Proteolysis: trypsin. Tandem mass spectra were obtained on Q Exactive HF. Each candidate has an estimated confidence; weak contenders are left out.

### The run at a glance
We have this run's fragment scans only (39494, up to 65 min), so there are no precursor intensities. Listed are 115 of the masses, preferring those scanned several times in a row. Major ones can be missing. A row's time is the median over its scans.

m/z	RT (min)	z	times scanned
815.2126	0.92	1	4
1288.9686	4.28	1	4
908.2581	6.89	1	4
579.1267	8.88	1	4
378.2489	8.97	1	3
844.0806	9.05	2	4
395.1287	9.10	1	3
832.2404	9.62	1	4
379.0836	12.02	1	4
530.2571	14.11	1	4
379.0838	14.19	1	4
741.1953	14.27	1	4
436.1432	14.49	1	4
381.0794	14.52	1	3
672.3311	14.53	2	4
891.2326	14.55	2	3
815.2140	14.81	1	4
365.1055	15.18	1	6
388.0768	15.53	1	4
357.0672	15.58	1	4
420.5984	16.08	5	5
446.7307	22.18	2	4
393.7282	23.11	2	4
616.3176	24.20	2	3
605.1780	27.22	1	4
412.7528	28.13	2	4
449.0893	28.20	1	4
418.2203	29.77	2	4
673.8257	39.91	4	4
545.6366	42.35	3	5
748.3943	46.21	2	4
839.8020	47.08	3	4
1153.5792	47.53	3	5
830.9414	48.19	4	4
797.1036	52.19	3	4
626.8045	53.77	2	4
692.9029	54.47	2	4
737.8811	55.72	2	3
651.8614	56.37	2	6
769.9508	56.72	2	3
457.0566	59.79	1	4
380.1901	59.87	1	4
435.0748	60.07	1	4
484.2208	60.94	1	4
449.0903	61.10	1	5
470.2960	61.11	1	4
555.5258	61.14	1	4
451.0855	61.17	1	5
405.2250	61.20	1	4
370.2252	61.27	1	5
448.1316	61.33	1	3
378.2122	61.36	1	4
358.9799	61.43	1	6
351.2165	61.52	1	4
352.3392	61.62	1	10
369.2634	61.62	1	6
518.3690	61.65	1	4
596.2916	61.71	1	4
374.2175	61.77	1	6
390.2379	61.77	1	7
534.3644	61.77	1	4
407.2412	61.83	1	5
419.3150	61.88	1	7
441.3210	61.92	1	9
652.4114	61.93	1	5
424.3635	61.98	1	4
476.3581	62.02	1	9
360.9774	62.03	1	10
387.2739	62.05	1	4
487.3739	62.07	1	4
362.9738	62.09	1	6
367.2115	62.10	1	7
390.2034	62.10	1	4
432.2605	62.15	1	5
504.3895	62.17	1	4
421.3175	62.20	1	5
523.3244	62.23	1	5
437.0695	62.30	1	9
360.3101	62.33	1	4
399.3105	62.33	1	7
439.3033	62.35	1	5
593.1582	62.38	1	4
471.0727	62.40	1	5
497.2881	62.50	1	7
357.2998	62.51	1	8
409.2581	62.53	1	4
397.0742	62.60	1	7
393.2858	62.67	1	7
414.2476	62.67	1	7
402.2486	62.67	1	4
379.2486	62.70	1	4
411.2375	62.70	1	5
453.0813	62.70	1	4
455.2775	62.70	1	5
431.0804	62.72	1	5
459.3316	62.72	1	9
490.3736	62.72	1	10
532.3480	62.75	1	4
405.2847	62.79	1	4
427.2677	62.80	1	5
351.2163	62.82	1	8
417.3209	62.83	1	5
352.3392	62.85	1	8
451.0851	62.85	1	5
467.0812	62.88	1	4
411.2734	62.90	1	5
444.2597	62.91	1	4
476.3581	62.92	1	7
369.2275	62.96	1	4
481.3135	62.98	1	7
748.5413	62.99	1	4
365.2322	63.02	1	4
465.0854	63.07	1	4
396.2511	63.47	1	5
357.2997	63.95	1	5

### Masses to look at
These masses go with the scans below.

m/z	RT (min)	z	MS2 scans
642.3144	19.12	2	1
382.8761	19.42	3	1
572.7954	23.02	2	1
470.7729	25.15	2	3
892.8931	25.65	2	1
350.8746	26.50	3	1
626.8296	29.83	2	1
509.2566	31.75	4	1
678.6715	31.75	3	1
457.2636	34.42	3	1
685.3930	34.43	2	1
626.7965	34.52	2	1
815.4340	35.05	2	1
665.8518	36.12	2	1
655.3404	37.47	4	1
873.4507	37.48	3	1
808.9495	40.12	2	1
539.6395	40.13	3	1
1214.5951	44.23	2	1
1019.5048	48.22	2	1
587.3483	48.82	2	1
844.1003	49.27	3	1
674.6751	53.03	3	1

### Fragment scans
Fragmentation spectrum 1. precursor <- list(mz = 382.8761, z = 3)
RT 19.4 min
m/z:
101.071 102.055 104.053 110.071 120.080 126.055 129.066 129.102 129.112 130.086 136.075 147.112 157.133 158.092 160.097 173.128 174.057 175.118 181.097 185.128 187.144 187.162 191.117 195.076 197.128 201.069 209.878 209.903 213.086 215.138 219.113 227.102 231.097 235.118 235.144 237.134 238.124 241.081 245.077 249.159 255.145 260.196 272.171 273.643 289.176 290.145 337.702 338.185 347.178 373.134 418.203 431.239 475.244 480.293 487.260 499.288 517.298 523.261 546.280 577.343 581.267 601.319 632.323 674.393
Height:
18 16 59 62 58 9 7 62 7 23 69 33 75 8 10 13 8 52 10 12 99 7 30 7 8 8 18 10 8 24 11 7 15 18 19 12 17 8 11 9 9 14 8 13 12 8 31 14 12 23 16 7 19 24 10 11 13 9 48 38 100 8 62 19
Best hit: TLEEPPPHVK
Match confidence: almost certain, 99%
Annotated peaks: 102.055 -> E immonium | 110.071 -> H immonium | 129.102 -> y1-H2O | 130.086 -> y1-NH3 | 147.112 -> y1 | 187.144 -> a2 | 197.128 -> b2-H2O | 215.138 -> b2 | 289.176 -> y5^2+ | 337.702 -> y6^2+ | 431.239 -> PPHV internal | 480.293 -> y4 | 577.343 -> y5 | 674.393 -> y6

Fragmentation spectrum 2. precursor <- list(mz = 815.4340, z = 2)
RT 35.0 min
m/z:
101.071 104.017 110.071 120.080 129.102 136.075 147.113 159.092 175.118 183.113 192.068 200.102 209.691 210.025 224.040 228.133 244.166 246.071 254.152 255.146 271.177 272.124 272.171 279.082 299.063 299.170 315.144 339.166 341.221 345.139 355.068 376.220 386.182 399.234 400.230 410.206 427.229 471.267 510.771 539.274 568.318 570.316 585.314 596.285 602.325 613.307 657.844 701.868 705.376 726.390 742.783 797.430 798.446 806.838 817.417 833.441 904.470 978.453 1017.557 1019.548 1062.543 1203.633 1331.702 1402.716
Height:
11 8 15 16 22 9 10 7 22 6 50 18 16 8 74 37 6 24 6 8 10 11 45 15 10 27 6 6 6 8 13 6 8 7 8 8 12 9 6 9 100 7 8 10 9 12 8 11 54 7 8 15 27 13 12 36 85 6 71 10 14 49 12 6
Best hit: AGVAQWLAQHPAQPR
Match confidence: almost certain, 99%
Annotated peaks: 101.071 -> a2 | 110.071 -> H immonium | 159.092 -> W immonium | 175.118 -> y1 | 200.102 -> AQ internal | 228.133 -> b3 | 255.146 -> y2-NH3 | 271.177 -> a4 | 272.171 -> y2 | 299.170 -> b4 | 315.144 -> QW internal | 386.182 -> AQW internal | 399.234 -> a5 | 400.230 -> y3 | 410.206 -> b5-NH3 | 427.229 -> b5 | 471.267 -> y4 | 568.318 -> y5 | 585.314 -> a6 | 596.285 -> b6-NH3 | 602.325 -> y10^2+ | 613.307 -> b6 | 701.868 -> y12^2+ | 705.376 -> y6 | 726.390 -> b7 | 797.430 -> b8 | 833.441 -> y7 | 904.470 -> y8 | 1017.557 -> y9 | 1062.543 -> b10 | 1203.633 -> y10 | 1331.702 -> y11 | 1402.716 -> y12

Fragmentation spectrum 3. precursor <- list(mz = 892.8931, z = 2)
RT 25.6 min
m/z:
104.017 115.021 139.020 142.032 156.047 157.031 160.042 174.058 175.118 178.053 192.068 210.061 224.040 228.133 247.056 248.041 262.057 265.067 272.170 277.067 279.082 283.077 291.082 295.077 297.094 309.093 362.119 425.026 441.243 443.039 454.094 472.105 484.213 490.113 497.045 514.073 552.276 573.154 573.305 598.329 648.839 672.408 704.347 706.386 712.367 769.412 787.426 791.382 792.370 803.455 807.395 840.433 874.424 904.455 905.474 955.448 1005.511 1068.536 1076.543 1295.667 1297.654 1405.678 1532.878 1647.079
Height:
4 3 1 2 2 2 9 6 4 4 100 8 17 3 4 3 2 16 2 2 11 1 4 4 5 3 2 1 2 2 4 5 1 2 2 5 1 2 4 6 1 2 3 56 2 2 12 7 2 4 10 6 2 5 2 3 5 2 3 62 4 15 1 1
Best hit: no reliable match

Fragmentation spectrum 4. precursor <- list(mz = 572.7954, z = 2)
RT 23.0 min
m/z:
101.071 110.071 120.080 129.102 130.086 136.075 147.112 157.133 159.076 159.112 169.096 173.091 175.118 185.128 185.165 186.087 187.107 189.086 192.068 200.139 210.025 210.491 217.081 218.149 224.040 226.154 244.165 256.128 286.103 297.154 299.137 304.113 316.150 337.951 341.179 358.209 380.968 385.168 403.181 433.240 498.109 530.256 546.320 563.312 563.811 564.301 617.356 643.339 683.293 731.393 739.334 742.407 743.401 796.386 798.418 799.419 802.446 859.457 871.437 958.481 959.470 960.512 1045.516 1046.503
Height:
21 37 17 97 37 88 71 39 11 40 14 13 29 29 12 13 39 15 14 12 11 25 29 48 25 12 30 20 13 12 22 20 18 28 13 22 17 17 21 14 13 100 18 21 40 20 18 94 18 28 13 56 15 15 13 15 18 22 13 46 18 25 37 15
Best hit: VSSEVLGDNPK
Match confidence: almost certain, 99%
Annotated peaks: 129.102 -> y1-H2O | 130.086 -> y1-NH3 | 147.112 -> y1 | 159.112 -> a2 | 169.096 -> b2-H2O | 187.107 -> b2 | 226.154 -> y2-H2O | 244.165 -> y2 | 256.128 -> b3-H2O | 286.103 -> SSE-H2O internal | 304.113 -> SSE internal | 316.150 -> SEV internal | 341.179 -> y3-NH3 | 358.209 -> y3 | 385.168 -> b4-H2O | 403.181 -> b4 | 530.256 -> y5 | 643.339 -> y6 | 742.407 -> y7 | 958.481 -> y9 | 1045.516 -> y10
Likely also present: LATGANALNTAK (2+), giving 185.128 -> b2 | 218.149 -> y2 | 433.240 -> y4 | 546.320 -> y5 | 617.356 -> y6 | 859.457 -> y9 | 960.512 -> y10

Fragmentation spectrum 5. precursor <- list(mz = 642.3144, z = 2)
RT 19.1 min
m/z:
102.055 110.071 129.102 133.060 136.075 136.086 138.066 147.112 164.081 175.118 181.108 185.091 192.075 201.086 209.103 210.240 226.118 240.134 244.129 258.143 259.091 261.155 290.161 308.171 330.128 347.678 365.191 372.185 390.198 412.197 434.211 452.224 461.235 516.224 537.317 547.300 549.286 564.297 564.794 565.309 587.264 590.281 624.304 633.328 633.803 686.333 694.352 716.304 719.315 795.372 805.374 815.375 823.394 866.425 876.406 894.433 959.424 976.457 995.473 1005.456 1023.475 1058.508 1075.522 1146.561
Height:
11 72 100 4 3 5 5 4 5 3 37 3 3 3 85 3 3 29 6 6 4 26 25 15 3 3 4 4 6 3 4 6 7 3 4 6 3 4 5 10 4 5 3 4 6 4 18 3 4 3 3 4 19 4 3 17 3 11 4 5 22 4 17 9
Best hit: HAVGSLEEAEKN
Match confidence: almost certain, 99%
Annotated peaks: 102.055 -> E immonium | 110.071 -> H immonium | 133.060 -> y1 | 181.108 -> a2 | 201.086 -> EA internal | 209.103 -> b2 | 240.134 -> EK-H2O internal | 244.129 -> y2-NH3 | 258.143 -> EK internal | 259.091 -> EE internal | 261.155 -> y2 | 290.161 -> b3-H2O | 308.171 -> b3 | 330.128 -> EEA internal | 347.678 -> b7^2+ | 365.191 -> b4 | 372.185 -> y3-H2O | 390.198 -> y3 | 412.197 -> b8^2+ | 434.211 -> b5-H2O | 452.224 -> b5 | 461.235 -> y4 | 537.317 -> a6 | 547.300 -> b6-H2O | 565.309 -> b6 | 590.281 -> y5 | 633.803 -> p-NH3^2+ | 694.352 -> b7 | 719.315 -> y6 | 805.374 -> b8-H2O | 815.375 -> y7-NH3 | 823.394 -> b8 | 894.433 -> b9 | 959.424 -> y9-NH3 | 976.457 -> y9 | 995.473 -> a10 | 1005.456 -> b10-H2O | 1023.475 -> b10 | 1058.508 -> y10-NH3 | 1075.522 -> y10 | 1146.561 -> y11

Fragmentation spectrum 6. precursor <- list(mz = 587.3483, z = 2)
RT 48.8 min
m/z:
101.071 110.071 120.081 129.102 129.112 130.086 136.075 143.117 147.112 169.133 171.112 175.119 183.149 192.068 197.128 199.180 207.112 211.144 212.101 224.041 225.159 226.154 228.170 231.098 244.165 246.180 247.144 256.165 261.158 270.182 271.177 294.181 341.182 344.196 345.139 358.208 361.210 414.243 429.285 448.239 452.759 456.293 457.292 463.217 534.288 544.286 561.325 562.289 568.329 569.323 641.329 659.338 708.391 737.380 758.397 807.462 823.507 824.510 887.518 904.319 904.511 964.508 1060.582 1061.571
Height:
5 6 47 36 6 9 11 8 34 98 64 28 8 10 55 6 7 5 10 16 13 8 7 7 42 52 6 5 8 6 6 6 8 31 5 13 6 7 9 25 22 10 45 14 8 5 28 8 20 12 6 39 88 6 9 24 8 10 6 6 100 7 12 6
Best hit: IGVPVFLSDVK
Match confidence: almost certain, 99%
Annotated peaks: 120.081 -> F immonium | 129.102 -> y1-H2O | 130.086 -> y1-NH3 | 143.117 -> a2 | 147.112 -> y1 | 169.133 -> VP-CO internal | 171.112 -> b2 | 197.128 -> VP internal | 228.170 -> y2-H2O | 246.180 -> y2 | 247.144 -> VF internal | 261.158 -> FL internal | 270.182 -> b3 | 344.196 -> PVF internal | 361.210 -> y3 | 448.239 -> y4 | 452.759 -> y8^2+ | 463.217 -> FLSD internal | 561.325 -> y5 | 659.338 -> PVFLSD internal | 708.391 -> y6 | 807.462 -> y7 | 904.511 -> y8

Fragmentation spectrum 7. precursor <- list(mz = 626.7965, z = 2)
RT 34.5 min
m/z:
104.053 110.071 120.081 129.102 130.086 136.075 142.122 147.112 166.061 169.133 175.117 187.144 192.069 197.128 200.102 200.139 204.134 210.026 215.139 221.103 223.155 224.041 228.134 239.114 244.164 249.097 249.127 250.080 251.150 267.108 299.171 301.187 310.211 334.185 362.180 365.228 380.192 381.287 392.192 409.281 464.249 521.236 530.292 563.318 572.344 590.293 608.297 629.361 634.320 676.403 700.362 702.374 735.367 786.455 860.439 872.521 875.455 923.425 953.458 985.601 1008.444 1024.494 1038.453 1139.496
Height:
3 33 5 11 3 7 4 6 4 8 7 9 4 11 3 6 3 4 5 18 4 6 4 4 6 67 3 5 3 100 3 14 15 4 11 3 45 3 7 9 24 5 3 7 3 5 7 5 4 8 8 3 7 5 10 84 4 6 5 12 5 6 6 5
Best hit: ITDGMTIEGMGK
Match confidence: highly likely, 90%
Annotated peaks: 104.053 -> M immonium | 129.102 -> y1-H2O | 130.086 -> y1-NH3 | 147.112 -> y1 | 187.144 -> a2 | 197.128 -> b2-H2O | 204.134 -> y2 | 215.139 -> b2 | 392.192 -> y4 | 521.236 -> y5 | 634.320 -> y6 | 735.367 -> y7 | 923.425 -> y9 | 1038.453 -> y10 | 1139.496 -> y11
Likely also present: EHIPVLVYGPK (2+), giving 244.164 -> y2 | 267.108 -> b2 | 301.187 -> y3 | 380.192 -> b3 | 464.249 -> y4 | 563.318 -> y5 | 676.403 -> y6 | 872.521 -> y8 | 985.601 -> y9

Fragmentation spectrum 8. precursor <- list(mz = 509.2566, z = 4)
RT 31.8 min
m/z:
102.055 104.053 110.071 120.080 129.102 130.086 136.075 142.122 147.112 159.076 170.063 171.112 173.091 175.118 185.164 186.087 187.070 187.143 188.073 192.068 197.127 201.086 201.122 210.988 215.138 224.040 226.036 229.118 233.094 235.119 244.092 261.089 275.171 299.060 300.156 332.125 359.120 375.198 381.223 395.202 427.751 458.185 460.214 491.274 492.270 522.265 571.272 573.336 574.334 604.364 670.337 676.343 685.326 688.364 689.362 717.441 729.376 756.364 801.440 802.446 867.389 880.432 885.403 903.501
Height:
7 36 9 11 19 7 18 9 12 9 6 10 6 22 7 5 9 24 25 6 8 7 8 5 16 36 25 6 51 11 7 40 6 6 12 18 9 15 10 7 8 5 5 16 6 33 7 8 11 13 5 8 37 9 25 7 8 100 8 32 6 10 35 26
Best hit: VINEDVIDAGQGFGTHPHK
Match confidence: highly likely, 90%
Annotated peaks: 102.055 -> E immonium | 110.071 -> H immonium | 120.080 -> F immonium | 129.102 -> y1-H2O | 130.086 -> y1-NH3 | 147.112 -> y1 | 185.164 -> a2 | 381.223 -> y3 | 571.272 -> b5 | 670.337 -> b6 | 676.343 -> y6 | 880.432 -> y8
Likely also present: MEAYFAER (2+), giving 175.118 -> y1 | 261.089 -> b2 | 332.125 -> b3 | 375.198 -> y3 | 522.265 -> y4 | 685.326 -> y5 | 756.364 -> y6 | 885.403 -> y7

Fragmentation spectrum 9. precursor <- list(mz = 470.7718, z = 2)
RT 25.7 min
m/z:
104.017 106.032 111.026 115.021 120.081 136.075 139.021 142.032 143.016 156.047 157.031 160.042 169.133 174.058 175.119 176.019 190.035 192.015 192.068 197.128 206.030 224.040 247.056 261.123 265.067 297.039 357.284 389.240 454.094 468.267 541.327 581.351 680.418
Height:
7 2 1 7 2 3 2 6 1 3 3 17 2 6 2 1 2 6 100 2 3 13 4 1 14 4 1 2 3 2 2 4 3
Best hit: YPVIGHVR
Match confidence: highly likely, 90%
Annotated peaks: 136.075 -> Y immonium | 175.119 -> y1 | 261.123 -> b2 | 389.240 -> y7^2+ | 468.267 -> y4 | 581.351 -> y5 | 680.418 -> y6

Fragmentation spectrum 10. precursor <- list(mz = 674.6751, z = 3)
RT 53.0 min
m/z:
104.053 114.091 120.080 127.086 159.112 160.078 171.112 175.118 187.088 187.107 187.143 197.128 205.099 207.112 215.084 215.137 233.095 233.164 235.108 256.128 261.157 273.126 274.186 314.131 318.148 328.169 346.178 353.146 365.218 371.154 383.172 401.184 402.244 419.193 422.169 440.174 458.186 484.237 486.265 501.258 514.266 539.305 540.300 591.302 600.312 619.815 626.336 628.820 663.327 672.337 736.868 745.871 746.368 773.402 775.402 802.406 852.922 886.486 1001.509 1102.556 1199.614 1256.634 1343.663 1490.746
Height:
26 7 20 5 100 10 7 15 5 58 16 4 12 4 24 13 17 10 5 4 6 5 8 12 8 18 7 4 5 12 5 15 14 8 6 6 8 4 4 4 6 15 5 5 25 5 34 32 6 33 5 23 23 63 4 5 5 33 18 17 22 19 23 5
Best hit: SVMTLFSGPTDIFSHQVR
Match confidence: almost certain, 99%
Annotated peaks: 104.053 -> M immonium | 120.080 -> F immonium | 159.112 -> a2 | 175.118 -> y1 | 187.107 -> b2 | 187.143 -> TL-CO internal | 197.128 -> TL-H2O internal | 205.099 -> MT-CO internal | 207.112 -> FS-CO internal | 215.084 -> MT-H2O internal | 215.137 -> TL internal | 233.095 -> MT internal | 233.164 -> LF-CO internal | 235.108 -> FS internal | 256.128 -> GPT internal | 261.157 -> LF internal | 274.186 -> y2 | 314.131 -> PTD internal | 318.148 -> b3 | 328.169 -> MTL-H2O internal | 346.178 -> MTL internal | 371.154 -> GPTD internal | 401.184 -> b4-H2O | 402.244 -> y3 | 419.193 -> b4 | 501.258 -> y8^2+ | 514.266 -> b5-H2O | 539.305 -> y4 | 591.302 -> y10-H2O^2+ | 600.312 -> y10^2+ | 619.815 -> y11-H2O^2+ | 626.336 -> y5 | 628.820 -> y11^2+ | 663.327 -> y12-H2O^2+ | 672.337 -> y12^2+ | 736.868 -> y13-H2O^2+ | 745.871 -> y13^2+ | 746.368 -> y13^2+ 13C | 773.402 -> y6 | 802.406 -> y14^2+ | 886.486 -> y7 | 1001.509 -> y8 | 1102.556 -> y9 | 1199.614 -> y10 | 1256.634 -> y11 | 1343.663 -> y12 | 1490.746 -> y13

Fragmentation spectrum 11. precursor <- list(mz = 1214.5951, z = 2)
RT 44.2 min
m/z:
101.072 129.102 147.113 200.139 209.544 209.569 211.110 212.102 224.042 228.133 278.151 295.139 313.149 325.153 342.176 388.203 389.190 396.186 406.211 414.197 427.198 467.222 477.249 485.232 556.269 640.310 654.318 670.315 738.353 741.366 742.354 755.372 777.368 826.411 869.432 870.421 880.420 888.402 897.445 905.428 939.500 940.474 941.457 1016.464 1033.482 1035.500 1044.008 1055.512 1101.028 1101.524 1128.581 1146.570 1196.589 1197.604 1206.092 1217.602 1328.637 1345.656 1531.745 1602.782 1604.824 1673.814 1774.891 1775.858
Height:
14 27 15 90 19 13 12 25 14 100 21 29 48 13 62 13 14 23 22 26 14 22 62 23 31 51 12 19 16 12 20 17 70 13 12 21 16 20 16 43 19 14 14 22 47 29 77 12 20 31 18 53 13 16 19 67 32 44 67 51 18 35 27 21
Best hit: NINPSQTAAWQALQQHYAQMK
Match confidence: almost certain, 99%
Annotated peaks: 101.072 -> Q immonium | 129.102 -> y1-H2O | 147.113 -> y1 | 200.139 -> a2 | 211.110 -> b2-NH3 | 212.102 -> NP internal | 228.133 -> b2 | 278.151 -> y2 | 295.139 -> PSQ-H2O internal | 313.149 -> PSQ internal | 325.153 -> b3-NH3 | 342.176 -> b3 | 388.203 -> y3-H2O | 406.211 -> y3 | 414.197 -> PSQT internal | 477.249 -> y4 | 485.232 -> PSQTA internal | 556.269 -> PSQTAA internal | 640.310 -> y5 | 654.318 -> b6 | 755.372 -> b7 | 777.368 -> y6 | 826.411 -> b8 | 880.420 -> b9-NH3 | 888.402 -> y7-NH3 | 897.445 -> b9 | 905.428 -> y7 | 1016.464 -> y8-NH3 | 1033.482 -> y8 | 1035.500 -> y18-NH3^2+ | 1044.008 -> y18^2+ | 1101.028 -> y19^2+ | 1101.524 -> y19^2+ 13C | 1146.570 -> y9 | 1206.092 -> p-NH3^2+ | 1217.602 -> y10 | 1328.637 -> y11-NH3 | 1345.656 -> y11 | 1531.745 -> y12 | 1602.782 -> y13 | 1673.814 -> y14

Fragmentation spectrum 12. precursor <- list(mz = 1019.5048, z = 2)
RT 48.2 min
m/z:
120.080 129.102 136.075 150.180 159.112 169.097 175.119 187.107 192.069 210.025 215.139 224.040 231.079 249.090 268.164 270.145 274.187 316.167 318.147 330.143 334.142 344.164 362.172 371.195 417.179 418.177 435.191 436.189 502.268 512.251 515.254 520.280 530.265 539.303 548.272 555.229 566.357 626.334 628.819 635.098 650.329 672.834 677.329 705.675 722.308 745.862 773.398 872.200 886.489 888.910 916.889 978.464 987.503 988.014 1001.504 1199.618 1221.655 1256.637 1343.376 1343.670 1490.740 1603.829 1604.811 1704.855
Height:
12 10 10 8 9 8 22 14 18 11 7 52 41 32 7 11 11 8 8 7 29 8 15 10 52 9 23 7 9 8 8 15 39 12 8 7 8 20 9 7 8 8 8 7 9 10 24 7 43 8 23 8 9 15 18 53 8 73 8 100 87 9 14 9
Against scan 10, this peptide measures about 15.99 Da heavier. Recurring here: that scan's y7, y8, y10, y11, y11^2+, y12, y13 and y13^2+. Shifted by that mass: scan 10's b3 to 334.142, b4 to 435.191.
Best hit: SVM[Oxidation]TLFSGPTDIFSHQVR
Match confidence: almost certain, 99%
Annotated peaks: 120.080 -> F immonium | 159.112 -> a2 | 169.097 -> b2-H2O | 175.119 -> y1 | 187.107 -> b2 | 215.139 -> TL internal | 231.079 -> M[Oxidation]T-H2O internal | 249.090 -> M[Oxidation]T internal | 270.145 -> b3-CH4SO | 274.187 -> y2 | 334.142 -> b3 | 344.164 -> M[Oxidation]TL-H2O internal | 362.172 -> M[Oxidation]TL internal | 371.195 -> b4-CH4SO | 417.179 -> b4-H2O | 435.191 -> b4 | 520.280 -> a5 | 530.265 -> b5-H2O | 539.303 -> y4 | 548.272 -> b5 | 626.334 -> y5 | 628.819 -> y11^2+ | 677.329 -> b6-H2O | 745.862 -> y13^2+ | 773.398 -> y6 | 886.489 -> y7 | 987.503 -> p-CH4SO^2+ | 1001.504 -> y8 | 1199.618 -> y10 | 1256.637 -> y11 | 1343.670 -> y12 | 1490.740 -> y13 | 1603.829 -> y14 | 1704.855 -> y15

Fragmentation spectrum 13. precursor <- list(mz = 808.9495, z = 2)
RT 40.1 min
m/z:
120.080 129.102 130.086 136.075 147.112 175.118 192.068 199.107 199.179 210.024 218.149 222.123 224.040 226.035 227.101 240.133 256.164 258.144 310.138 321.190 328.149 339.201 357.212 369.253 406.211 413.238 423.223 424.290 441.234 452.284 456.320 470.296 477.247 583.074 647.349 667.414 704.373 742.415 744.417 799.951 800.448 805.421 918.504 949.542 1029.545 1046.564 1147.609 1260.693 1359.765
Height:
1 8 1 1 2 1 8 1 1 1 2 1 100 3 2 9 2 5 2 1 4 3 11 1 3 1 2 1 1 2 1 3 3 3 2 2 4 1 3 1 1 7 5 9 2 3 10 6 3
Best hit: EKVITQLTGGLAGMAK
Match confidence: highly likely, 90%
Annotated peaks: 129.102 -> y1-H2O | 130.086 -> y1-NH3 | 147.112 -> y1 | 218.149 -> y2 | 240.133 -> b2-H2O | 258.144 -> b2 | 339.201 -> b3-H2O | 357.212 -> b3 | 406.211 -> y4 | 452.284 -> b4-H2O | 470.296 -> b4 | 477.247 -> y5 | 647.349 -> y7 | 704.373 -> y8 | 799.951 -> p-H2O^2+ | 800.448 -> p-H2O^2+ 13C | 805.421 -> y9 | 918.504 -> y10 | 1029.545 -> y11-NH3 | 1046.564 -> y11 | 1147.609 -> y12 | 1260.693 -> y13 | 1359.765 -> y14

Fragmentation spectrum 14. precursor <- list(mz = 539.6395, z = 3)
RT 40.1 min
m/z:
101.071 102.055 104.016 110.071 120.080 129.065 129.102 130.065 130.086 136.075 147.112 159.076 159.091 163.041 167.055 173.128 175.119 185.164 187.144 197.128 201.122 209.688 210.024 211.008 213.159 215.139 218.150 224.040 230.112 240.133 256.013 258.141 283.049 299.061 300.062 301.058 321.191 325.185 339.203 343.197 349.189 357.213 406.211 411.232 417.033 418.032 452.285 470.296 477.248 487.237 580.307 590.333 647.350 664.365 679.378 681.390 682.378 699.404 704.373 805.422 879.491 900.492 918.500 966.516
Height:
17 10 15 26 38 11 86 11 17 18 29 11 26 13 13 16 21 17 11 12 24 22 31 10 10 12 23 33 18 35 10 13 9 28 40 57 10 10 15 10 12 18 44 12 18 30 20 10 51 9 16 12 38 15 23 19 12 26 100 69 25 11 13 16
Same neutral mass as scan 13, in a different charge state and at about the same time. The peaks in common include scan 13's y1, y2, y4, y5, y7, y8, y9 and y10.
Best hit: EKVITQLTGGLAGMAK
Match confidence: almost certain, 99%
Annotated peaks: 101.071 -> Q immonium | 102.055 -> a1 | 129.065 -> AG internal | 129.102 -> y1-H2O | 130.086 -> y1-NH3 | 147.112 -> y1 | 159.076 -> TG internal | 185.164 -> VI-CO internal | 187.144 -> IT-CO internal | 197.128 -> IT-H2O internal | 201.122 -> y2-NH3 | 213.159 -> VI internal | 215.139 -> IT internal | 218.150 -> y2 | 230.112 -> TQ internal | 240.133 -> b2-H2O | 258.141 -> b2 | 325.185 -> ITQ-H2O internal | 339.203 -> b3-H2O | 343.197 -> ITQ internal | 349.189 -> y3 | 357.213 -> b3 | 406.211 -> y4 | 452.285 -> b4-H2O | 470.296 -> b4 | 477.248 -> y5 | 590.333 -> y6 | 647.350 -> y7 | 681.390 -> b6-H2O | 682.378 -> b6-NH3 | 699.404 -> b6 | 704.373 -> y8 | 805.422 -> y9 | 900.492 -> y10-H2O | 918.500 -> y10

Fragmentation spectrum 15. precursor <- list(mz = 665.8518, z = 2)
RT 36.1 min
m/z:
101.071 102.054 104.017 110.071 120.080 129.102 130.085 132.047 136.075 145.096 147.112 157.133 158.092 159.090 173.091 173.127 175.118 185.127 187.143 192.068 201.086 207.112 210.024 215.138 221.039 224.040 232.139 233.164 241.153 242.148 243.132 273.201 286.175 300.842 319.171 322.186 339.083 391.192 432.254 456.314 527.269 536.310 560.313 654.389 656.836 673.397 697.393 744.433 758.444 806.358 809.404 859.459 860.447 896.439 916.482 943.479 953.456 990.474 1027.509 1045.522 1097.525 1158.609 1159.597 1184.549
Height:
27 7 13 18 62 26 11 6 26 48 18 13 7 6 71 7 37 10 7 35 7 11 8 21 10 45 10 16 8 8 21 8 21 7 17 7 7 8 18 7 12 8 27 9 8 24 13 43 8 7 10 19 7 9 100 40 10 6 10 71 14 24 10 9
Best hit: TALEGDALQLSGR
Match confidence: almost certain, 99%
Annotated peaks: 101.071 -> Q immonium | 102.054 -> E immonium | 145.096 -> a2 | 157.133 -> AL-CO internal | 158.092 -> y1-NH3 | 173.091 -> b2 | 175.118 -> y1 | 185.127 -> AL internal | 215.138 -> LE-CO internal | 232.139 -> y2 | 242.148 -> LQ internal | 243.132 -> LE internal | 286.175 -> b3 | 319.171 -> y3 | 432.254 -> y4 | 560.313 -> y5 | 673.397 -> y6 | 744.433 -> y7 | 859.459 -> y8 | 916.482 -> y9 | 1027.509 -> y10-H2O | 1045.522 -> y10 | 1158.609 -> y11

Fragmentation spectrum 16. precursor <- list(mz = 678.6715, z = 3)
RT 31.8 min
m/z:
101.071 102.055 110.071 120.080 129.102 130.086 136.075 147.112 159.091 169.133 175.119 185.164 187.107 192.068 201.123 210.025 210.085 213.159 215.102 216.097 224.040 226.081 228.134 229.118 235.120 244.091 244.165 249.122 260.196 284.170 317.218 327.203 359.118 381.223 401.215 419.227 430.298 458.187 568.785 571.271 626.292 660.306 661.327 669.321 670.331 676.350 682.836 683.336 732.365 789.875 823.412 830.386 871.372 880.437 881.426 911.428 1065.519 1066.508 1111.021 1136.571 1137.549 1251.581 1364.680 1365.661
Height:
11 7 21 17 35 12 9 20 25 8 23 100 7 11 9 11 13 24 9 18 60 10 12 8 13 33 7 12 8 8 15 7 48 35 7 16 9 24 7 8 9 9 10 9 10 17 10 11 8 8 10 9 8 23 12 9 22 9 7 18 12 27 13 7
The same neutral mass as scan 8, in a different charge state and at about the same time. Recurring here: scan 8's b5, b6, y1, y3, y6 and y8.
Best hit: VINEDVIDAGQGFGTHPHK
Match confidence: almost certain, 99%
Annotated peaks: 101.071 -> Q immonium | 102.055 -> E immonium | 110.071 -> H immonium | 120.080 -> F immonium | 129.102 -> y1-H2O | 130.086 -> y1-NH3 | 147.112 -> y1 | 185.164 -> a2 | 187.107 -> DV-CO internal | 201.123 -> ID-CO internal | 213.159 -> b2 | 215.102 -> DV internal | 216.097 -> NE-CO internal | 226.081 -> NE-H2O internal | 228.134 -> IN internal | 229.118 -> ID internal | 235.120 -> HP internal | 244.091 -> NE internal | 284.170 -> y2 | 327.203 -> b3 | 359.118 -> NED internal | 381.223 -> y3 | 458.187 -> NEDV internal | 568.785 -> y11^2+ | 571.271 -> b5 | 626.292 -> y12^2+ | 670.331 -> b6 | 676.350 -> y6 | 682.836 -> y13^2+ | 683.336 -> y13^2+ 13C | 732.365 -> y14^2+ | 789.875 -> y15^2+ | 823.412 -> y7 | 880.437 -> y8 | 881.426 -> b8-NH3 | 911.428 -> y17^2+ | 1065.519 -> y10 | 1136.571 -> y11 | 1137.549 -> b11-NH3 | 1251.581 -> y12 | 1364.680 -> y13

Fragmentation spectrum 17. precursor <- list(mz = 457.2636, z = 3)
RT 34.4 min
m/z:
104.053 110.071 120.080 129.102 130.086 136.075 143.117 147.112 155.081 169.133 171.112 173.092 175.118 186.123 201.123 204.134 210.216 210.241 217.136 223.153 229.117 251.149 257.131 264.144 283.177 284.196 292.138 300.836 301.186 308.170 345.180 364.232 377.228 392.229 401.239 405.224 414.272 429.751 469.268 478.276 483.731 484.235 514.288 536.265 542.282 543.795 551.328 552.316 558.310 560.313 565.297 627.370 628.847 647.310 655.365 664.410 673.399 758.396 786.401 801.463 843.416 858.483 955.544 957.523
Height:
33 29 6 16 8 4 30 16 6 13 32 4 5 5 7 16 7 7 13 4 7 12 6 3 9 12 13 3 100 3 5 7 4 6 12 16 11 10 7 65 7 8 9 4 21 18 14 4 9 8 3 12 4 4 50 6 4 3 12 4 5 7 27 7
Best hit: IGIMPGHIHLPGK
Match confidence: almost certain, 99%
Annotated peaks: 104.053 -> M immonium | 110.071 -> H immonium | 129.102 -> y1-H2O | 130.086 -> y1-NH3 | 143.117 -> a2 | 147.112 -> y1 | 155.081 -> PG internal | 171.112 -> b2 | 186.123 -> y2-H2O | 204.134 -> y2 | 223.153 -> HI-CO internal | 251.149 -> HI internal | 283.177 -> y3-H2O | 284.196 -> b3 | 292.138 -> PGH internal | 301.186 -> y3 | 308.170 -> GHI internal | 364.232 -> IHL internal | 401.239 -> y7^2+ | 405.224 -> PGHI internal | 414.272 -> y4 | 429.751 -> y8^2+ | 478.276 -> y9^2+ | 542.282 -> PGHIH internal | 543.795 -> y10^2+ | 551.328 -> y5 | 628.847 -> y12^2+ | 655.365 -> PGHIHL internal | 664.410 -> y6 | 801.463 -> y7 | 955.544 -> y9

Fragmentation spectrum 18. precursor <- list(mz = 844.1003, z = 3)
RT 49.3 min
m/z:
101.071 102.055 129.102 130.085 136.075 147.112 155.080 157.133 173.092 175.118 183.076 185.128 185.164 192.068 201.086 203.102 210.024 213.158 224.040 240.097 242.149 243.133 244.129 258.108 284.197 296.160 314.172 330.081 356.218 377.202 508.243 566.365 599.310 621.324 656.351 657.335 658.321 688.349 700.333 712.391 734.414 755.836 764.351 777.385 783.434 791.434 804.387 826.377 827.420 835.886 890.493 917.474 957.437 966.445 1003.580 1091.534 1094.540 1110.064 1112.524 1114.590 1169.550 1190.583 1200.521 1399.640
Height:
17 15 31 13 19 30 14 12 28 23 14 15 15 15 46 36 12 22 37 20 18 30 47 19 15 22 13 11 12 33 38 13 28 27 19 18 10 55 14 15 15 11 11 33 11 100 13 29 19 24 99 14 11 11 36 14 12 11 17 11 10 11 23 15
Best hit: EALEQQREQGTEQLVGLIMTEK
Match confidence: almost certain, 99%
Annotated peaks: 101.071 -> Q immonium | 102.055 -> a1 | 129.102 -> y1-H2O | 130.085 -> y1-NH3 | 147.112 -> y1 | 157.133 -> AL-CO internal | 173.092 -> a2 | 183.076 -> b2-H2O | 185.128 -> AL internal | 185.164 -> LV-CO internal | 201.086 -> b2 | 213.158 -> LV internal | 240.097 -> EQ-H2O internal | 242.149 -> QL internal | 243.133 -> LE internal | 258.108 -> EQ internal | 284.197 -> GLI internal | 296.160 -> b3-H2O | 314.172 -> b3 | 377.202 -> y3 | 508.243 -> y4 | 621.324 -> y5 | 700.333 -> b12^2+ | 734.414 -> y6 | 755.836 -> b13-NH3^2+ | 764.351 -> b13^2+ | 791.434 -> y7 | 890.493 -> y8 | 966.445 -> b8-H2O | 1003.580 -> y9 | 1112.524 -> b9 | 1169.550 -> b10 | 1399.640 -> b12

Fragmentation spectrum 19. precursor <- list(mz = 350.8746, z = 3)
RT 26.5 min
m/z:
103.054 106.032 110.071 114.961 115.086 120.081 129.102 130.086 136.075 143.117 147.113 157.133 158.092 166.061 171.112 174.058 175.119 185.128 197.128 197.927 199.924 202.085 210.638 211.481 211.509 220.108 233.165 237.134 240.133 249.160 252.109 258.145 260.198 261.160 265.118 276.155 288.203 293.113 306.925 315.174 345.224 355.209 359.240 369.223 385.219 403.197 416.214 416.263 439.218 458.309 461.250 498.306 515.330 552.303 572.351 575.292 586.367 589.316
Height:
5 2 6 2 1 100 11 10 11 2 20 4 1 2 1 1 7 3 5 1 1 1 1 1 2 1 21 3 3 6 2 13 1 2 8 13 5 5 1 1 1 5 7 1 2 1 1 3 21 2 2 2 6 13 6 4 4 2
Best hit: ELVHNVALR
Match confidence: highly likely, 90%
Annotated peaks: 110.071 -> H immonium | 158.092 -> y1-NH3 | 175.119 -> y1 | 240.133 -> b4^2+ | 288.203 -> y2 | 355.209 -> y6^2+ | 359.240 -> y3 | 458.309 -> y4 | 461.250 -> b4-H2O | 572.351 -> y5 | 575.292 -> b5-H2O

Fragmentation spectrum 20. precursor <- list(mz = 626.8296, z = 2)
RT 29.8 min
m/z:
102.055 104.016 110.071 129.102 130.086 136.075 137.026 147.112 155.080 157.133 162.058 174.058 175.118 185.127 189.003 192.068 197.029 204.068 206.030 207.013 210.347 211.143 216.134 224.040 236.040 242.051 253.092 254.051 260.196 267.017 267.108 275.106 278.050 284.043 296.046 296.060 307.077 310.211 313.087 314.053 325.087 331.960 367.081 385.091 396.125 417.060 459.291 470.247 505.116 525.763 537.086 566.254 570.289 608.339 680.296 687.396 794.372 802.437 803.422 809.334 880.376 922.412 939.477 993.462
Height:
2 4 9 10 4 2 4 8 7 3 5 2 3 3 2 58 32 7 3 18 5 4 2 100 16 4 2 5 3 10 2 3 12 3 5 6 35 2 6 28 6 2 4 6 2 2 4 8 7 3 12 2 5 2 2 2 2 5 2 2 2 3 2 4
Best hit: IAEHDLDAGAIK
Match confidence: highly likely, 90%
Annotated peaks: 102.055 -> E immonium | 110.071 -> H immonium | 129.102 -> y1-H2O | 130.086 -> y1-NH3 | 147.112 -> y1 | 157.133 -> a2 | 185.127 -> b2 | 260.196 -> y2 | 459.291 -> y5 | 470.247 -> y9^2+ | 525.763 -> y10-H2O^2+ | 566.254 -> b5 | 570.289 -> y11^2+ | 687.396 -> y7 | 794.372 -> b7 | 802.437 -> y8 | 922.412 -> b9 | 939.477 -> y9 | 993.462 -> b10

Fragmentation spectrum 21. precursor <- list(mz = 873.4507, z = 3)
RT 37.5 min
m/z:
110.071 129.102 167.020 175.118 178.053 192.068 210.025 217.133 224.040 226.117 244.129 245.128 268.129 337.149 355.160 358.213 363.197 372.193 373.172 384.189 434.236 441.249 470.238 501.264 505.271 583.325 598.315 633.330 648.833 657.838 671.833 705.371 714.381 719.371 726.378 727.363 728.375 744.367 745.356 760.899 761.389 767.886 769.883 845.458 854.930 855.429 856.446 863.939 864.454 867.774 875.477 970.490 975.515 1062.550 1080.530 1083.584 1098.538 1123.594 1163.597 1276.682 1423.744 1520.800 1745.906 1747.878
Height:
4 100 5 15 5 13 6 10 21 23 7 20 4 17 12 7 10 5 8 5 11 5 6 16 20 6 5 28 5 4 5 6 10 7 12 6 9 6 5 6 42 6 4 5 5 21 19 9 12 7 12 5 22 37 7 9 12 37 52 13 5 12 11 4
Best hit: EDKPTSSKPGAPFITSTLQQAASTR
Match confidence: almost certain, 99%
Annotated peaks: 175.118 -> y1 | 217.133 -> PF-CO internal | 226.117 -> PGA internal | 244.129 -> DK internal | 245.128 -> PF internal | 355.160 -> b3-H2O | 358.213 -> PFI internal | 363.197 -> y3 | 372.193 -> y7-H2O^2+ | 373.172 -> b3 | 434.236 -> y4 | 470.238 -> PGAPF internal | 501.264 -> PTSSK internal | 505.271 -> y5 | 583.325 -> PGAPFI internal | 598.315 -> PTSSKP internal | 633.330 -> y6 | 671.833 -> b13^2+ | 719.371 -> b14-H2O^2+ | 728.375 -> b14^2+ | 744.367 -> y7-NH3 | 760.899 -> y14^2+ | 761.389 -> y7 | 863.939 -> b17-H2O^2+ | 864.454 -> y17-H2O^2+ | 867.774 -> p-NH3^3+ | 975.515 -> y9 | 1062.550 -> y10 | 1080.530 -> b11-H2O | 1098.538 -> b11 | 1123.594 -> y22^2+ | 1163.597 -> y11 | 1276.682 -> y12 | 1423.744 -> y13 | 1520.800 -> y14 | 1745.906 -> y17

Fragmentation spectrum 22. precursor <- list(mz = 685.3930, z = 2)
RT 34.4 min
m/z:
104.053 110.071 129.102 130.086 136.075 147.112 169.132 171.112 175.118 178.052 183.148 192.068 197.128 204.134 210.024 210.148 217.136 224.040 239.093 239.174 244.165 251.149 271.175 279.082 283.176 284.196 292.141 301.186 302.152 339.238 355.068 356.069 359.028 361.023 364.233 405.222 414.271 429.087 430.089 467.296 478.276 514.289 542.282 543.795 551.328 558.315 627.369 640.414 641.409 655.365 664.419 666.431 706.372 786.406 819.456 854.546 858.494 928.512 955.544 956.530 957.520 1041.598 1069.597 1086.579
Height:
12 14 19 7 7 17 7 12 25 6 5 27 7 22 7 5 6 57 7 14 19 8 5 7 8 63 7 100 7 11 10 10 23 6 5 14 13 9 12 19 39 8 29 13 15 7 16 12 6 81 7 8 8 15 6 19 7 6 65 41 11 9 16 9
Same neutral mass as scan 17, in a different charge state and at about the same time. The peaks in common include that scan's y2, y3, y4, y5, y6, y9, y9^2+ and y10^2+.
Best hit: IGIMPGHIHLPGK
Match confidence: almost certain, 99%
Annotated peaks: 104.053 -> M immonium | 110.071 -> H immonium | 129.102 -> y1-H2O | 130.086 -> y1-NH3 | 147.112 -> y1 | 171.112 -> b2 | 204.134 -> y2 | 251.149 -> HI internal | 283.176 -> y3-H2O | 284.196 -> b3 | 292.141 -> PGH internal | 301.186 -> y3 | 302.152 -> GIM internal | 364.233 -> IHL internal | 405.222 -> PGHI internal | 414.271 -> y4 | 478.276 -> y9^2+ | 542.282 -> PGHIH internal | 543.795 -> y10^2+ | 551.328 -> y5 | 655.365 -> PGHIHL internal | 664.419 -> y6 | 706.372 -> b7 | 819.456 -> b8 | 858.494 -> y8 | 955.544 -> y9 | 1041.598 -> a10 | 1069.597 -> b10 | 1086.579 -> y10

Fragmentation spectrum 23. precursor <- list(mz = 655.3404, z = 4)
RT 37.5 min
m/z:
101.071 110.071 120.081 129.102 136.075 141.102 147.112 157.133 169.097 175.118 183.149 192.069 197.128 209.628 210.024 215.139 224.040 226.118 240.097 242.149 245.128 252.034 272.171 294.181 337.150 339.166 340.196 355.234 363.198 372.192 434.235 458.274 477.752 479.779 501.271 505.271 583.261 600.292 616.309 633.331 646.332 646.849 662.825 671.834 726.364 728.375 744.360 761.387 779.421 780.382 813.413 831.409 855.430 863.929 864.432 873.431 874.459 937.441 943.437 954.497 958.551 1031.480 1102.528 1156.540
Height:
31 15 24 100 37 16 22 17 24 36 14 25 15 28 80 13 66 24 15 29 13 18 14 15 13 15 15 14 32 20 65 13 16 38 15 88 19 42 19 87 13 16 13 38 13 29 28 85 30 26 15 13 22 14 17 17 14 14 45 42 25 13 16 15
Same neutral mass as scan 21, at another charge and at about the same time. Recurring here: scan 21's b13^2+, b14^2+, y1, y3, y4, y5, y6 and y7.
Best hit: EDKPTSSKPGAPFITSTLQQAASTR
Match confidence: highly likely, 90%
Annotated peaks: 101.071 -> Q immonium | 120.081 -> F immonium | 175.118 -> y1 | 226.118 -> PGA internal | 363.198 -> y3 | 372.192 -> y7-H2O^2+ | 434.235 -> y4 | 505.271 -> y5 | 616.309 -> y6-NH3 | 633.331 -> y6 | 662.825 -> b13-H2O^2+ | 671.834 -> b13^2+ | 728.375 -> b14^2+ | 744.360 -> y7-NH3 | 761.387 -> y7 | 813.413 -> b16-H2O^2+ | 863.929 -> b17-H2O^2+ | 864.432 -> b17-NH3^2+ | 873.431 -> b8

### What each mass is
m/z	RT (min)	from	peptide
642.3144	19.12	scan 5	HAVGSLEEAEKN
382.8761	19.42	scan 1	TLEEPPPHVK
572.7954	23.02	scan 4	VSSEVLGDNPK
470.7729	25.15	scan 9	YPVIGHVR
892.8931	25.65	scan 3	not assigned
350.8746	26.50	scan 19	ELVHNVALR
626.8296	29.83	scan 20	IAEHDLDAGAIK
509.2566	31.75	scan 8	VINEDVIDAGQGFGTHPHK
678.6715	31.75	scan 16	VINEDVIDAGQGFGTHPHK
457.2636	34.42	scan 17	IGIMPGHIHLPGK
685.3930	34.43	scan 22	IGIMPGHIHLPGK
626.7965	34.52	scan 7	ITDGMTIEGMGK
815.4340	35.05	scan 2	AGVAQWLAQHPAQPR
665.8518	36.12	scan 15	TALEGDALQLSGR
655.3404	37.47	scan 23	EDKPTSSKPGAPFITSTLQQAASTR
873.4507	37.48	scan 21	EDKPTSSKPGAPFITSTLQQAASTR
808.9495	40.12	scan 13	EKVITQLTGGLAGMAK
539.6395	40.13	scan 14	EKVITQLTGGLAGMAK
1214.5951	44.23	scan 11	NINPSQTAAWQALQQHYAQMK
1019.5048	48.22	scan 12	SVM[Oxidation]TLFSGPTDIFSHQVR
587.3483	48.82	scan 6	IGVPVFLSDVK
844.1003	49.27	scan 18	EALEQQREQGTEQLVGLIMTEK
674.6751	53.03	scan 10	SVMTLFSGPTDIFSHQVR